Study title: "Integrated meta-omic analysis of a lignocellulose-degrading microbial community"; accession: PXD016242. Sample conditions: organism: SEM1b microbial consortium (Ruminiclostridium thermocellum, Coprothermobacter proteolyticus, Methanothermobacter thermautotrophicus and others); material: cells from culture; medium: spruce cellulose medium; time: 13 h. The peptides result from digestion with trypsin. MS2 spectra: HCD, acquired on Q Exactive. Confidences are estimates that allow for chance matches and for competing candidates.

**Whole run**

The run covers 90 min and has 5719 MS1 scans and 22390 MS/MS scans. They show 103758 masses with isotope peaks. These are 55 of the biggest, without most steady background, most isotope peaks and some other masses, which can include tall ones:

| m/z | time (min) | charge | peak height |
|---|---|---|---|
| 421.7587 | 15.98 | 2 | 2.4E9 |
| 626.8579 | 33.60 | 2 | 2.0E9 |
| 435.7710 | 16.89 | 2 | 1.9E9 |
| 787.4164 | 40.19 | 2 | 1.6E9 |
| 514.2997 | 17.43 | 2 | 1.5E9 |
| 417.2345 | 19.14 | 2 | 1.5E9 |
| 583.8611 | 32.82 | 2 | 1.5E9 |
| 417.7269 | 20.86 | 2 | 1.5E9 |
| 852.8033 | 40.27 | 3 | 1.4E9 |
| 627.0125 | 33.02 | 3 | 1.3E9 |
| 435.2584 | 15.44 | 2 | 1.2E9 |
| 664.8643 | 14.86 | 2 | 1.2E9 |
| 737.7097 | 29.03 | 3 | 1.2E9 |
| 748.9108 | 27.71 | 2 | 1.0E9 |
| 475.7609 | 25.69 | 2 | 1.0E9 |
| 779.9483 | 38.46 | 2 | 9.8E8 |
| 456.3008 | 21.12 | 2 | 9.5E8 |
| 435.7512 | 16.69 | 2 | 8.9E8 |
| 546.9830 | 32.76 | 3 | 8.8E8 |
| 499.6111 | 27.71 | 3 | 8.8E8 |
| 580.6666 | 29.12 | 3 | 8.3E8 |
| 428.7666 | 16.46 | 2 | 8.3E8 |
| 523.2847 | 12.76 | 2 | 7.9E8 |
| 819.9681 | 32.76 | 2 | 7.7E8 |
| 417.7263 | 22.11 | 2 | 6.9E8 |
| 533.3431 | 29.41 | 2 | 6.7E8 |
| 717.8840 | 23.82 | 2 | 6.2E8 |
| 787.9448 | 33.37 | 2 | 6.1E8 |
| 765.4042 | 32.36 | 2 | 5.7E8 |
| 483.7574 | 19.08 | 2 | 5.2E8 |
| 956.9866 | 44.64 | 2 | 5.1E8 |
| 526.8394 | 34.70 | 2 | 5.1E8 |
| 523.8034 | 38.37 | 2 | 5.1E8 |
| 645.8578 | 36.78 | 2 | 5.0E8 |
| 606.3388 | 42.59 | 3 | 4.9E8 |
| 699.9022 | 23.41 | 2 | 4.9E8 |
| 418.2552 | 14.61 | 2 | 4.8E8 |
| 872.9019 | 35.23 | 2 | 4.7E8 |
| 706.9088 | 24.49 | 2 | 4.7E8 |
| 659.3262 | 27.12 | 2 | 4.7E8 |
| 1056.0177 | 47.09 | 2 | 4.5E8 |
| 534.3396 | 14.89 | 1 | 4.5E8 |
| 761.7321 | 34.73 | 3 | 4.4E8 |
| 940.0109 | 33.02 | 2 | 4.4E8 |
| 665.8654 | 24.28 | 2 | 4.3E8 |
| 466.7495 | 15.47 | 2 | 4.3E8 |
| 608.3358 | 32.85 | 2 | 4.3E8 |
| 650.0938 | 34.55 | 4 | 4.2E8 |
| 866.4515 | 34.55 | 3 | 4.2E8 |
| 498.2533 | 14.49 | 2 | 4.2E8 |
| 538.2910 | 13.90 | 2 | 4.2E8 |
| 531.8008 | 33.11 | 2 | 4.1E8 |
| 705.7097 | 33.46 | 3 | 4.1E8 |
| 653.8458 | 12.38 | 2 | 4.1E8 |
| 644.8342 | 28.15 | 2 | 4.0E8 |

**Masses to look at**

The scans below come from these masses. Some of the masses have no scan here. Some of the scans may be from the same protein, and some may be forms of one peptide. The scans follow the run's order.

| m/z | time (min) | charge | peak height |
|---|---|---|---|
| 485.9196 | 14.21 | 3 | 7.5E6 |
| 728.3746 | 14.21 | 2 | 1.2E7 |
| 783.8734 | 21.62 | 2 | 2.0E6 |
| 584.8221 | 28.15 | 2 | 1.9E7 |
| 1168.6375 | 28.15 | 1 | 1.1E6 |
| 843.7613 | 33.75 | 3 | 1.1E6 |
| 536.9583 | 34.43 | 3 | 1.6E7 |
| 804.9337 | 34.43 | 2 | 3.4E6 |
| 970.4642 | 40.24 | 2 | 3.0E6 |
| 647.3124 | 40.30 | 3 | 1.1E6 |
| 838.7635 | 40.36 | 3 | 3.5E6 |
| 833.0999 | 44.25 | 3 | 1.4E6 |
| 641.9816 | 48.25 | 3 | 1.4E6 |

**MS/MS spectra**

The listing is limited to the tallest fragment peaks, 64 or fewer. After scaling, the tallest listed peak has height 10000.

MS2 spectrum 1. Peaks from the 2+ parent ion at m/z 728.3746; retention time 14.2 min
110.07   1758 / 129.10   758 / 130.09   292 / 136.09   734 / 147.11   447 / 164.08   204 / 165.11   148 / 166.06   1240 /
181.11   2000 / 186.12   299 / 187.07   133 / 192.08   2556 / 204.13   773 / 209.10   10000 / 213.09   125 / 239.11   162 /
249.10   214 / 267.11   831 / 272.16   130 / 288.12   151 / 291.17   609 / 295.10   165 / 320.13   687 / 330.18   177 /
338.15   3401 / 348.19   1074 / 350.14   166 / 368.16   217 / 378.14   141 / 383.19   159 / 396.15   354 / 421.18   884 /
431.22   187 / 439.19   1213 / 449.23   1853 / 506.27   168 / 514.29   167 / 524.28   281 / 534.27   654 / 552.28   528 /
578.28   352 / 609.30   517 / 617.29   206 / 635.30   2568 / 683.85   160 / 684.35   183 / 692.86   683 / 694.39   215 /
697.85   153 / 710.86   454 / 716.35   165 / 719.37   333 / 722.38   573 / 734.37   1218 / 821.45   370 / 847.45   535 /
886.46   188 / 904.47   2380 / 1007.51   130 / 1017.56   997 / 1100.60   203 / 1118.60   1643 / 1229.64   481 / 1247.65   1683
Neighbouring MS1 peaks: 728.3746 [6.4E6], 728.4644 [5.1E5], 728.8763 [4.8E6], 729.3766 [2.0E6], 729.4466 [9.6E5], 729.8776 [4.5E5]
Candidate: AHETLGLVGETGSGK, probability 99%
Source protein: Oligopeptide transport ATP-binding protein AppF (COPRO5265_0640, B5Y898, Coprothermobacter proteolyticus)
Marked peaks:
147.11	y1
204.13	y2
291.17	y3
348.19	y4
449.23	y5
578.28	y6
635.30	y7
734.37	y8
847.45	y9
904.47	y10
1017.56	y11
1118.60	y12
1247.65	y13
692.86	y14^2
209.10	b2
338.15	b3
439.19	b4
552.28	b5
609.30	b6
722.38	b7
821.45	b8
1007.51	b10
129.10	y1-H2O
130.09	y1-NH3
186.12	y2-H2O
330.18	y4-H2O
431.22	y5-H2O
617.29	y7-H2O
716.35	y8-H2O
886.46	y10-H2O
1100.60	y12-H2O
1229.64	y13-H2O
683.85	y14-H2O^2
320.13	b3-H2O
421.18	b4-H2O
534.27	b5-H2O
181.11	a2
524.28	a5
694.39	a7
719.37	prec-H2O^2
187.07	internal GE
239.11	internal HE-CO
249.10	internal HE-H2O
267.11	internal HE
272.16	internal TLG
288.12	internal GET
350.14	internal HET-H2O
368.16	internal HET
110.07	imm. H
684.35	y14-H2O^2 M+1

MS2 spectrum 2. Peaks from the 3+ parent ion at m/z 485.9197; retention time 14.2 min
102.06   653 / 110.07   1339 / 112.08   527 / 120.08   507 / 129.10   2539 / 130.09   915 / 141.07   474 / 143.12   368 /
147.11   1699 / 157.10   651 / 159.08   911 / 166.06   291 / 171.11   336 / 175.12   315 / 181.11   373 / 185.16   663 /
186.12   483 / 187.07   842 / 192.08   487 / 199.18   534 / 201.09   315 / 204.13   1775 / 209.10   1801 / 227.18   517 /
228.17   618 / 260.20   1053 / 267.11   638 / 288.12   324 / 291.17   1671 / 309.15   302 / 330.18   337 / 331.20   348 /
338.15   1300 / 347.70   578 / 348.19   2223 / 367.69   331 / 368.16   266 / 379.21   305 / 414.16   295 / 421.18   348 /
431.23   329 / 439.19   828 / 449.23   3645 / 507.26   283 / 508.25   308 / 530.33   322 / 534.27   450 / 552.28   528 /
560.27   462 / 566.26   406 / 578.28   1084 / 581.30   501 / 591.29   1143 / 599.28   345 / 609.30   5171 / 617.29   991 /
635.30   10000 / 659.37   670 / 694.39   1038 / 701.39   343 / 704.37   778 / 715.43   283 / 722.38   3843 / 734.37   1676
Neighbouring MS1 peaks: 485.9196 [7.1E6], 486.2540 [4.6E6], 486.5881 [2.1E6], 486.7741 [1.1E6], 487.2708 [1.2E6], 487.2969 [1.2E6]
Same neutral mass as scan 1, in a different charge state and at about the same time. The peaks in common include scan 1's y1, y2, y3, y4, y5, y6, y7 and y8.
Candidate: AHETLGLVGETGSGK, probability 99%
Source protein: Oligopeptide transport ATP-binding protein AppF (COPRO5265_0640, B5Y898, Coprothermobacter proteolyticus)
Marked peaks:
147.11	y1
204.13	y2
291.17	y3
348.19	y4
449.23	y5
578.28	y6
635.30	y7
734.37	y8
367.69	y8^2
209.10	b2
338.15	b3
439.19	b4
552.28	b5
609.30	b6
722.38	b7
129.10	y1-H2O
130.09	y1-NH3
186.12	y2-H2O
330.18	y4-H2O
431.23	y5-H2O
560.27	y6-H2O
617.29	y7-H2O
309.15	y7-H2O^2
421.18	b4-H2O
534.27	b5-H2O
591.29	b6-H2O
704.37	b7-H2O
181.11	a2
581.30	a6
694.39	a7
141.07	internal TG-H2O
143.12	internal LG-CO
157.10	internal VG
159.08	internal TG
171.11	internal LG
187.07	internal GE
267.11	internal HE
288.12	internal GET
368.16	internal HET
102.06	imm. E
110.07	imm. H

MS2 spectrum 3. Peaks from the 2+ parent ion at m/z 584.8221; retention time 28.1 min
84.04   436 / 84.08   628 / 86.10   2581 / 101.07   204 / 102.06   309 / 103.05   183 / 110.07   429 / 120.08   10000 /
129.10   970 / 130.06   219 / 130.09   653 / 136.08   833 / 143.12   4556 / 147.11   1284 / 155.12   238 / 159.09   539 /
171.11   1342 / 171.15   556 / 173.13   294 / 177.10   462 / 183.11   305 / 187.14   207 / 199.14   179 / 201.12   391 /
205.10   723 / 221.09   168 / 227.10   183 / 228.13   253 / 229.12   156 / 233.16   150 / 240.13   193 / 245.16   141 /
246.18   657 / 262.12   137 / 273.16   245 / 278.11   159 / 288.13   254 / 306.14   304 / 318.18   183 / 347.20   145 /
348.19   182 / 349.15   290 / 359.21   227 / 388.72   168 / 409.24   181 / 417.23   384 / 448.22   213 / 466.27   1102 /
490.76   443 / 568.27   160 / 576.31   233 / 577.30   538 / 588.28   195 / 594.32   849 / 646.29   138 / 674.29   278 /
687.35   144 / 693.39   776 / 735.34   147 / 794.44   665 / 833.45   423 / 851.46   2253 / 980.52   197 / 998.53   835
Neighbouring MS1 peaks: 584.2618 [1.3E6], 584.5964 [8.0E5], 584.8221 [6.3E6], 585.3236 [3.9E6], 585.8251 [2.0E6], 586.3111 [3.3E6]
Candidate: GLFGTVQGYVK, probability 99%
Source protein: Oligopeptide transport ATP-binding protein AppF (COPRO5265_0640, B5Y898, Coprothermobacter proteolyticus)
Marked peaks:
147.11	y1
246.18	y2
409.24	y3
466.27	y4
594.32	y5
693.39	y6
347.20	y6^2
794.44	y7
851.46	y8
998.53	y9
171.11	b2
318.18	b3
129.10	y1-H2O
130.09	y1-NH3
577.30	y5-NH3
388.72	y7-H2O^2
833.45	y8-H2O
417.23	y8-H2O^2
980.52	y9-H2O
490.76	y9-H2O^2
143.12	a2
576.31	prec-NH3^2
173.13	internal TV-CO
177.10	internal FG-CO
183.11	internal TV-H2O
201.12	internal TV
205.10	internal FG
221.09	internal GY
228.13	internal VQ
288.13	internal FGT-H2O
306.14	internal FGT
349.15	internal QGY
448.22	internal VQGY
84.04	imm. Q-NH3
84.08	imm. K-NH3
86.10	imm. L/I
101.07	imm. Q
120.08	imm. F
136.08	imm. Y

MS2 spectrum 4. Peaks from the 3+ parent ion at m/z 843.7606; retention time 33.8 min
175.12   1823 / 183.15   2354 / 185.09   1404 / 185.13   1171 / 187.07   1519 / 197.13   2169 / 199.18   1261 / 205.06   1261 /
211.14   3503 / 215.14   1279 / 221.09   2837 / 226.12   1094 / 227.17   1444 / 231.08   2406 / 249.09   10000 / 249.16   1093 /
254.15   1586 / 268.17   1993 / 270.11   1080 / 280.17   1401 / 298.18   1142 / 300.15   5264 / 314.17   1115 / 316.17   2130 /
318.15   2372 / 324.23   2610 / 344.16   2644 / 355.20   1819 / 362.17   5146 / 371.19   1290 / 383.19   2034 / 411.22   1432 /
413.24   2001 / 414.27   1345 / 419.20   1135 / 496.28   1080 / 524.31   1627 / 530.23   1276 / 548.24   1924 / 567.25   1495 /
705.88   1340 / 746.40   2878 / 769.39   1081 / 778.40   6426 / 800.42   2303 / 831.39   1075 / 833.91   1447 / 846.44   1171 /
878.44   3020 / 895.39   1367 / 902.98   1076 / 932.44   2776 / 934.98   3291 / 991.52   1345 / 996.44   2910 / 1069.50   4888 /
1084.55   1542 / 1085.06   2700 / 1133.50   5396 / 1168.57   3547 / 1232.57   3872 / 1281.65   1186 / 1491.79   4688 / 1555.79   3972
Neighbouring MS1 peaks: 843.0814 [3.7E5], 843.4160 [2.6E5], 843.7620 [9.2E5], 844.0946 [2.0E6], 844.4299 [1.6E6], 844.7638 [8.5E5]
Candidate: M[Oxidation]TIGEIIAEPLIVHTNM[Oxidation]TTQER, probability 99%
Source protein: Oligopeptide transport ATP-binding protein AppF (COPRO5265_0640, B5Y898, Coprothermobacter proteolyticus)
Marked peaks:
175.12	y1
895.39	y7
996.44	y8
1133.50	y9
567.25	y9^2
1232.57	y10
1555.79	y13
778.40	y13^2
878.44	y15^2
934.98	y16^2
991.52	y17^2
1084.55	y19^2
249.09	b2
362.17	b3
419.20	b4
548.24	b5
831.39	y7-CH4SO
932.44	y8-CH4SO
1069.50	y9-CH4SO
1168.57	y10-CH4SO
1281.65	y11-CH4SO
1491.79	y13-CH4SO
746.40	y13-CH4SO^2
769.39	y13-H2O^2
833.91	y14-H2O^2
846.44	y15-CH4SO^2
902.98	y16-CH4SO^2
185.09	b2-CH4SO
231.08	b2-H2O
298.18	b3-CH4SO
344.16	b3-H2O
355.20	b4-CH4SO
530.23	b5-H2O
221.09	a2
183.15	internal PL-CO
185.13	internal IA
187.07	internal GE
197.13	internal TI-H2O
199.18	internal II-CO
211.14	internal PL
215.14	internal TI
227.17	internal II
300.15	internal IGE
314.17	internal IAE
324.23	internal PLI
411.22	internal IAEP
413.24	internal IGEI
1085.06	y19^2 M+1

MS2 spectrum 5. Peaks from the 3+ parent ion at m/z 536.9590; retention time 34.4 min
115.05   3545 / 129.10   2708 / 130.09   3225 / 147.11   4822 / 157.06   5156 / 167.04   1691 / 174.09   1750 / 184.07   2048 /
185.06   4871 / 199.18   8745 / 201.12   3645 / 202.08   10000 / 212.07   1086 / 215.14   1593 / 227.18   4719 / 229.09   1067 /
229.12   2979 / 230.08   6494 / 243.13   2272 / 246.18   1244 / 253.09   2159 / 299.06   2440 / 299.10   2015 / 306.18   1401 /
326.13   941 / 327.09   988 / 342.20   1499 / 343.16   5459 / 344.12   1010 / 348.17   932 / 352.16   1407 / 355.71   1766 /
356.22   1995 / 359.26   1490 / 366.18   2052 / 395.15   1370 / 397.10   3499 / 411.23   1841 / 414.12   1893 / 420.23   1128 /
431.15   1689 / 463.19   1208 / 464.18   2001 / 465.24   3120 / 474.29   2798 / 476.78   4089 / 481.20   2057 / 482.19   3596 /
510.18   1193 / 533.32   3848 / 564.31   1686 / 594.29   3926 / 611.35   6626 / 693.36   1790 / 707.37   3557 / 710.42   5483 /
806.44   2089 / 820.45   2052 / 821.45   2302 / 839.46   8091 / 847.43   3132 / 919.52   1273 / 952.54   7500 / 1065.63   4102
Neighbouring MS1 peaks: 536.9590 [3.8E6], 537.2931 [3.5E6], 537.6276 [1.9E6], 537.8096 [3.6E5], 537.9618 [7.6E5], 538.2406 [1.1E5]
Candidate: SNNDILLEVHDLVK, probability 99%
Source protein: Oligopeptide transport ATP-binding protein AppF (COPRO5265_0640, B5Y898, Coprothermobacter proteolyticus)
Marked peaks:
147.11	y1
246.18	y2
359.26	y3
474.29	y4
611.35	y5
306.18	y5^2
710.42	y6
355.71	y6^2
839.46	y7
420.23	y7^2
952.54	y8
476.78	y8^2
1065.63	y9
533.32	y9^2
202.08	b2
431.15	b4
129.10	y1-H2O
130.09	y1-NH3
821.45	y7-H2O
411.23	y7-H2O^2
184.07	b2-H2O
185.06	b2-NH3
299.10	b3-NH3
414.12	b4-NH3
174.09	a2
199.18	internal IL-CO
201.12	internal DI-CO
215.14	internal LE-CO
227.18	internal IL
229.09	internal NN
229.12	internal DI
230.08	internal ND
243.13	internal LE
253.09	internal HD
342.20	internal DIL
343.16	internal NDI
344.12	internal NND
348.17	internal EVH-H2O
352.16	internal VHD
356.22	internal LLE
366.18	internal EVH
465.24	internal VHDL
481.20	internal EVHD

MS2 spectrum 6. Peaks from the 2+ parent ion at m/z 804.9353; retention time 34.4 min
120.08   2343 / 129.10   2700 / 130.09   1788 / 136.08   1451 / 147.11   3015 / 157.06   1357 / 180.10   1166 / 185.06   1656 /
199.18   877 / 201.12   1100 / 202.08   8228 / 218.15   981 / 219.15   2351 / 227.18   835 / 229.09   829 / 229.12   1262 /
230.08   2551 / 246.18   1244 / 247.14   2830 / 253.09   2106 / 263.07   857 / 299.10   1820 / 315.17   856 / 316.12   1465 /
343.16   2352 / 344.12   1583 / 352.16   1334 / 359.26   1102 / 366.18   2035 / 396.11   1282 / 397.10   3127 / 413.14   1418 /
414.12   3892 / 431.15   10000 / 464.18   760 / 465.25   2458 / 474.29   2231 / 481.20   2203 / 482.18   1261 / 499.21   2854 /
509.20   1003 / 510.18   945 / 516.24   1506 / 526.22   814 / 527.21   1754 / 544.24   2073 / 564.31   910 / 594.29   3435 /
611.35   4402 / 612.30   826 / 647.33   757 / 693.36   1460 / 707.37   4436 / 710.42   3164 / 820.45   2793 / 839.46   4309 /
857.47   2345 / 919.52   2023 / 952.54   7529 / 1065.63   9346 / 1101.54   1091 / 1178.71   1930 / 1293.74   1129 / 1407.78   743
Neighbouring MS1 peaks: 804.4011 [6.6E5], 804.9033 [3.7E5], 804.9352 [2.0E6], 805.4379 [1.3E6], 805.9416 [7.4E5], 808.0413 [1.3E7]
Same neutral mass as scan 5, at another charge and at about the same time. The peaks in common include that scan's y2, y3, y4, y5, y6, y7, y8 and y9.
Candidate: SNNDILLEVHDLVK, probability 99%
Source protein: Oligopeptide transport ATP-binding protein AppF (COPRO5265_0640, B5Y898, Coprothermobacter proteolyticus)
Marked peaks:
147.11	y1
246.18	y2
359.26	y3
474.29	y4
611.35	y5
710.42	y6
839.46	y7
952.54	y8
1065.63	y9
1178.71	y10
1293.74	y11
1407.78	y12
202.08	b2
316.12	b3
431.15	b4
544.24	b5
129.10	y1-H2O
130.09	y1-NH3
185.06	b2-NH3
299.10	b3-NH3
413.14	b4-H2O
414.12	b4-NH3
526.22	b5-H2O
527.21	b5-NH3
516.24	a5
199.18	internal IL-CO
201.12	internal DI-CO
227.18	internal IL
229.09	internal NN
229.12	internal DI
230.08	internal ND
253.09	internal HD
343.16	internal NDI
344.12	internal NND
352.16	internal VHD
366.18	internal EVH
465.25	internal VHDL
481.20	internal EVHD

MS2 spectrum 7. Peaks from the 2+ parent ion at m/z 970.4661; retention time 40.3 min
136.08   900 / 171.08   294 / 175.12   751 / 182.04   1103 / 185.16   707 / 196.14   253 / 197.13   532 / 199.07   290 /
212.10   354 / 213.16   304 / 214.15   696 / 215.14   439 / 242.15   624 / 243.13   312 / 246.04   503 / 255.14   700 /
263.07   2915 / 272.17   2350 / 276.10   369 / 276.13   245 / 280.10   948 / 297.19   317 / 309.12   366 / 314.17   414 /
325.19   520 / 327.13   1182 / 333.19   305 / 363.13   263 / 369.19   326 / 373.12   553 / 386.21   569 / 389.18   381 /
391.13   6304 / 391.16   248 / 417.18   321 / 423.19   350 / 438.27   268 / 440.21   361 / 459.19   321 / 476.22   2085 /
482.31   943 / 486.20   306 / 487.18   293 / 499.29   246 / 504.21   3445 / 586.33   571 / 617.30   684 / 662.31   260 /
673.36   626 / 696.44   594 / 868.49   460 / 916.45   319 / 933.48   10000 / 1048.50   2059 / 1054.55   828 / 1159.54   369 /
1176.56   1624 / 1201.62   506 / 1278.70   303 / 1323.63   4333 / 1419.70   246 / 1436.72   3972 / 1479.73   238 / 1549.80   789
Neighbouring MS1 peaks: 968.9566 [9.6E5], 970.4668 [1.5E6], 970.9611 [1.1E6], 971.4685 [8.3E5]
Candidate: DM[Oxidation]QIIFQDPYSSLNPR, probability 99%
Source protein: Oligopeptide transport ATP-binding protein AppF (COPRO5265_0640, B5Y898, Coprothermobacter proteolyticus)
Marked peaks:
175.12	y1
272.17	y2
386.21	y3
499.29	y4
586.33	y5
673.36	y6
933.48	y8
1048.50	y9
1176.56	y10
1323.63	y11
1436.72	y12
1549.80	y13
263.07	b2
391.13	b3
504.21	b4
617.30	b5
255.14	y2-NH3
369.19	y3-NH3
916.45	y8-NH3
1159.54	y10-NH3
1419.70	y12-NH3
199.07	b2-CH4SO
327.13	b3-CH4SO
373.12	b3-H2O
440.21	b4-CH4SO
486.20	b4-H2O
487.18	b4-NH3
363.13	a3
476.22	a4
212.10	internal NP
214.15	internal QI-CO
242.15	internal QI
276.10	internal M[Oxidation]Q
276.13	internal FQ
325.19	internal LNP
389.18	internal M[Oxidation]QI
391.16	internal FQD
662.31	internal PYSSLN
136.08	imm. Y

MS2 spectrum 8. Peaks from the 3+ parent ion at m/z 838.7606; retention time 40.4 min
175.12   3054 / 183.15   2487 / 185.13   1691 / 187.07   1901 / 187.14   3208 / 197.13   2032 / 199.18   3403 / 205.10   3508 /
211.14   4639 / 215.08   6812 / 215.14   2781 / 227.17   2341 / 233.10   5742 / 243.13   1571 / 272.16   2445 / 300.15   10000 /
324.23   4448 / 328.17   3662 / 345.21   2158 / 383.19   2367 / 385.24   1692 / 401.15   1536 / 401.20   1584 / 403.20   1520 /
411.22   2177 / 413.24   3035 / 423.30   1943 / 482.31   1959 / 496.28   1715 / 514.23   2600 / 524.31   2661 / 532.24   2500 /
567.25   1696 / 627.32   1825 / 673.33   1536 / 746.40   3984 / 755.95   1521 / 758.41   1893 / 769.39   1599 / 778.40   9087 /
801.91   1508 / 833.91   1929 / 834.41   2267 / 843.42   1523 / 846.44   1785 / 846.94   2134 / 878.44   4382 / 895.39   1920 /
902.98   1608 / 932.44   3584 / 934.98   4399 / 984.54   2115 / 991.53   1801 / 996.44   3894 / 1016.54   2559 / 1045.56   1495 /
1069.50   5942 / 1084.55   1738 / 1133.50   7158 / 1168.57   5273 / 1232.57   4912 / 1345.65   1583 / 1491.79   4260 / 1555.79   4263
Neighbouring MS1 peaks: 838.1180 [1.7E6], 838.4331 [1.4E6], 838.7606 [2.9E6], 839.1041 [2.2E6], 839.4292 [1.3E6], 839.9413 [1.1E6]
Candidate: MTIGEIIAEPLIVHTNM[Oxidation]TTQER isolated at M+1, probability 99%
Source protein: Oligopeptide transport ATP-binding protein AppF (COPRO5265_0640, B5Y898, Coprothermobacter proteolyticus)
Marked peaks:
175.12	y1
895.39	y7
996.44	y8
1133.50	y9
567.25	y9^2
1232.57	y10
1345.65	y11
673.33	y11^2
1555.79	y13
778.40	y13^2
878.44	y15^2
934.98	y16^2
991.53	y17^2
1084.55	y19^2
233.10	b2
403.20	b4
532.24	b5
758.41	b7
932.44	y8-CH4SO
1069.50	y9-CH4SO
1168.57	y10-CH4SO
1491.79	y13-CH4SO
746.40	y13-CH4SO^2
769.39	y13-H2O^2
833.91	y14-H2O^2
846.44	y15-CH4SO^2
902.98	y16-CH4SO^2
215.08	b2-H2O
328.17	b3-H2O
514.23	b5-H2O
627.32	b6-H2O
205.10	a2
183.15	internal PL-CO
185.13	internal IA
187.07	internal GE
187.14	internal TI-CO
197.13	internal TI-H2O
199.18	internal II-CO
211.14	internal PL
215.14	internal TI
227.17	internal II
243.13	internal EI
272.16	internal TIG
300.15	internal IGE
324.23	internal PLI
401.20	internal TIGE
411.22	internal IAEP
413.24	internal IGEI
423.30	internal PLIV
834.41	y14-H2O^2 M+1
846.94	y15-CH4SO^2 M+1

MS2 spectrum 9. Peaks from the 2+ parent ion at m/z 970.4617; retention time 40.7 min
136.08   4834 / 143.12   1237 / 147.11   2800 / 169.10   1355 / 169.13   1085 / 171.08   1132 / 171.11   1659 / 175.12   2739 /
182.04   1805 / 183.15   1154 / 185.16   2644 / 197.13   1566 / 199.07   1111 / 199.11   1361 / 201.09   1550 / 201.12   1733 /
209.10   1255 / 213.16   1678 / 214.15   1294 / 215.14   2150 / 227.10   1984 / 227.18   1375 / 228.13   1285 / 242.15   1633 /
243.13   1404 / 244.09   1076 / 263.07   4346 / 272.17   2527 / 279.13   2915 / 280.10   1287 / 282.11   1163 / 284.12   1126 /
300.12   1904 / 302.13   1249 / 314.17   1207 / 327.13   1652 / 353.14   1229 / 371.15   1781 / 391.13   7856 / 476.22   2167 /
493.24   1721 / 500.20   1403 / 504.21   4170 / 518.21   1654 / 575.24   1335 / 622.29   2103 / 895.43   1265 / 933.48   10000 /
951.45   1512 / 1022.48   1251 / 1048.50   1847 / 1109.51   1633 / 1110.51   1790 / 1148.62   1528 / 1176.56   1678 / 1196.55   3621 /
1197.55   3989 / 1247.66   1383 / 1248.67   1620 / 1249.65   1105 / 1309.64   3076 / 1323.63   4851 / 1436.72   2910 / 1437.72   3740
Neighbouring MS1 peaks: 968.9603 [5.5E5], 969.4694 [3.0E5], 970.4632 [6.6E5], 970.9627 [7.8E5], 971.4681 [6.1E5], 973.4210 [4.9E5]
Same precursor as scan 7 and at about the same time. Recurring here: scan 7's b4, y1, y2, y8, y9, y10, y11 and y12.
Candidate: DM[Oxidation]QIIFQDPYSSLNPR, probability 99%
Source protein: Oligopeptide transport ATP-binding protein AppF (COPRO5265_0640, B5Y898, Coprothermobacter proteolyticus)
Marked peaks:
175.12	y1
272.17	y2
933.48	y8
1048.50	y9
1176.56	y10
1323.63	y11
1436.72	y12
263.07	b2
391.13	b3
504.21	b4
199.07	b2-CH4SO
327.13	b3-CH4SO
476.22	a4
136.08	imm. Y
1437.72	y12 M+1

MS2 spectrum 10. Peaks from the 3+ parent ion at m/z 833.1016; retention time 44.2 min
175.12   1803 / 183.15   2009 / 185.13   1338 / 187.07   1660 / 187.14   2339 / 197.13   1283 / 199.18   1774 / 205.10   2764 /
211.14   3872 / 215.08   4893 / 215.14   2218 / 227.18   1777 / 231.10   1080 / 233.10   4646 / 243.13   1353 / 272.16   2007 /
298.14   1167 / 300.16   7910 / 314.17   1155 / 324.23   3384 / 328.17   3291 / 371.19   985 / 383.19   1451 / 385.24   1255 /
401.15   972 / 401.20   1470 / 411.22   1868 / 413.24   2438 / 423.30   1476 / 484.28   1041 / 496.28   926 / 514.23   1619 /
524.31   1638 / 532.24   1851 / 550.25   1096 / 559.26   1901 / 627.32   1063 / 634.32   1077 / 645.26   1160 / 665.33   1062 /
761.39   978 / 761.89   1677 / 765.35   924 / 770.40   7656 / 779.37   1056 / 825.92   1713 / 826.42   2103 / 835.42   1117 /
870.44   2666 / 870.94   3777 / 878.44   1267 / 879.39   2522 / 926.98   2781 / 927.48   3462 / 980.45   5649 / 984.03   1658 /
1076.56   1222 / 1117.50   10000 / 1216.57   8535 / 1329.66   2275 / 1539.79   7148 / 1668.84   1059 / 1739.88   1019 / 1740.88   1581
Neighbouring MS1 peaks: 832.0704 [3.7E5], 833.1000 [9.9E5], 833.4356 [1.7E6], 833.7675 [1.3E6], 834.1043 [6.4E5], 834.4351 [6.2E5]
Candidate: MTIGEIIAEPLIVHTNMTTQER, probability 99%
Source protein: Oligopeptide transport ATP-binding protein AppF (COPRO5265_0640, B5Y898, Coprothermobacter proteolyticus)
Marked peaks:
175.12	y1
634.32	y5
765.35	y6
879.39	y7
980.45	y8
1117.50	y9
559.26	y9^2
1216.57	y10
1329.66	y11
665.33	y11^2
1539.79	y13
770.40	y13^2
1668.84	y14
1739.88	y15
870.44	y15^2
926.98	y16^2
1076.56	y19^2
233.10	b2
532.24	b5
550.25	y9-H2O^2
761.39	y13-H2O^2
761.89	y13-NH3^2
825.92	y14-H2O^2
215.08	b2-H2O
328.17	b3-H2O
514.23	b5-H2O
627.32	b6-H2O
205.10	a2
183.15	internal PL-CO
185.13	internal IA
187.07	internal GE
187.14	internal TI-CO
197.13	internal TI-H2O
199.18	internal II-CO
211.14	internal PL
215.14	internal TI
227.18	internal II
243.13	internal EI
272.16	internal TIG
298.14	internal AEP
300.16	internal IGE
314.17	internal IAE
324.23	internal PLI
401.20	internal TIGE
411.22	internal IAEP
413.24	internal IGEI
423.30	internal PLIV
826.42	y14-H2O^2 M+1
870.94	y15^2 M+1
927.48	y16^2 M+1
1740.88	y15 M+1

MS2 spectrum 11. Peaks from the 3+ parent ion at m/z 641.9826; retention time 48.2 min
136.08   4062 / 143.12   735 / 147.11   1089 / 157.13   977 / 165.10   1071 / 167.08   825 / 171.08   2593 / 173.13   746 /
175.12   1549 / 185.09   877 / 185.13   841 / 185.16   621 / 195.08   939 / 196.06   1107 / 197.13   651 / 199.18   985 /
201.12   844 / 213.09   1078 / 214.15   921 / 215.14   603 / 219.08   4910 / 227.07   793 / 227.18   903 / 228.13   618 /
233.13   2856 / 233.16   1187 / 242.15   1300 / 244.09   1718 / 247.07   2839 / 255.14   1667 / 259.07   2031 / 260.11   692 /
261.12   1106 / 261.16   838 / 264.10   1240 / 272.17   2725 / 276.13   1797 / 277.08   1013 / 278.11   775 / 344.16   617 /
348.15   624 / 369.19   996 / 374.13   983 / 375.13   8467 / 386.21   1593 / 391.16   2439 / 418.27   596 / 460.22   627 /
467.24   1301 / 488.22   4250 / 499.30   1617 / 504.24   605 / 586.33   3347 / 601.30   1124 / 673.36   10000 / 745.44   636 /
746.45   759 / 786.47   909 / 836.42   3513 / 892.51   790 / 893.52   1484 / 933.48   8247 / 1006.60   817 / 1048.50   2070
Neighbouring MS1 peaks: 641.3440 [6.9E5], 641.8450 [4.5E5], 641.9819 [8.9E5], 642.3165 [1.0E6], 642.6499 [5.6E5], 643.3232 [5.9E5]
Against scan 9, this peptide measures about 15.98 Da lighter. Shared peaks include scan 9's y1, y2, y8 and y9. Shifted by that mass: that scan's b4 to 488.22.
Candidate: DMQIIFQDPYSSLNPR, probability 99%
Source protein: Oligopeptide transport ATP-binding protein AppF (COPRO5265_0640, B5Y898, Coprothermobacter proteolyticus)
Marked peaks:
175.12	y1
272.17	y2
386.21	y3
499.30	y4
586.33	y5
673.36	y6
836.42	y7
933.48	y8
467.24	y8^2
1048.50	y9
247.07	b2
375.13	b3
488.22	b4
601.30	b5
255.14	y2-NH3
369.19	y3-NH3
219.08	a2
460.22	a4
173.13	internal SL-CO
185.09	internal DP-CO
199.18	internal II-CO
201.12	internal SL
213.09	internal DP
214.15	internal QI-CO
227.18	internal II
228.13	internal LN
233.13	internal PY-CO
233.16	internal IF-CO
242.15	internal QI
244.09	internal QD
260.11	internal MQ
261.12	internal PY
261.16	internal IF
276.13	internal FQ
348.15	internal PYS
391.16	internal FQD
504.24	internal IFQD
136.08	imm. Y

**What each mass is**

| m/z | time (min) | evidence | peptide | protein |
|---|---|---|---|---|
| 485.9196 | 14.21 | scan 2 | AHETLGLVGETGSGK | Oligopeptide transport ATP-binding protein AppF (B5Y898) |
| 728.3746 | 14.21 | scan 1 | AHETLGLVGETGSGK | Oligopeptide transport ATP-binding protein AppF (B5Y898) |
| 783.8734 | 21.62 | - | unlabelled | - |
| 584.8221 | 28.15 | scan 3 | GLFGTVQGYVK | Oligopeptide transport ATP-binding protein AppF (B5Y898) |
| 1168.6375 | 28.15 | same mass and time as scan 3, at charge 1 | GLFGTVQGYVK | Oligopeptide transport ATP-binding protein AppF (B5Y898) |
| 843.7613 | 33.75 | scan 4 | M[Oxidation]TIGEIIAEPLIVHTNM[Oxidation]TTQER | Oligopeptide transport ATP-binding protein AppF (B5Y898) |
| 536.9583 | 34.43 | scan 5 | SNNDILLEVHDLVK | Oligopeptide transport ATP-binding protein AppF (B5Y898) |
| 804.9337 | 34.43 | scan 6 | SNNDILLEVHDLVK | Oligopeptide transport ATP-binding protein AppF (B5Y898) |
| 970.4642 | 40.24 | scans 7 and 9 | DM[Oxidation]QIIFQDPYSSLNPR | Oligopeptide transport ATP-binding protein AppF (B5Y898) |
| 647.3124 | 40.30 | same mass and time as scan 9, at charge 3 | DM[Oxidation]QIIFQDPYSSLNPR | Oligopeptide transport ATP-binding protein AppF (B5Y898) |
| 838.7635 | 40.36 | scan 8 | MTIGEIIAEPLIVHTNM[Oxidation]TTQER isolated at M+1 | Oligopeptide transport ATP-binding protein AppF (B5Y898) |
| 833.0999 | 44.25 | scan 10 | MTIGEIIAEPLIVHTNMTTQER | Oligopeptide transport ATP-binding protein AppF (B5Y898) |
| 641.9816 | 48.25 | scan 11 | DMQIIFQDPYSSLNPR | Oligopeptide transport ATP-binding protein AppF (B5Y898) |

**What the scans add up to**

- Scans 1, 2, 3, 4, 5, 6, 7, 8, 9, 10 and 11: 5 peptides of Oligopeptide transport ATP-binding protein AppF (COPRO5265_0640, B5Y898, Coprothermobacter proteolyticus). These scans cover residues 2-15, 22-32, 43-57 and 96-133 of its 323 residues.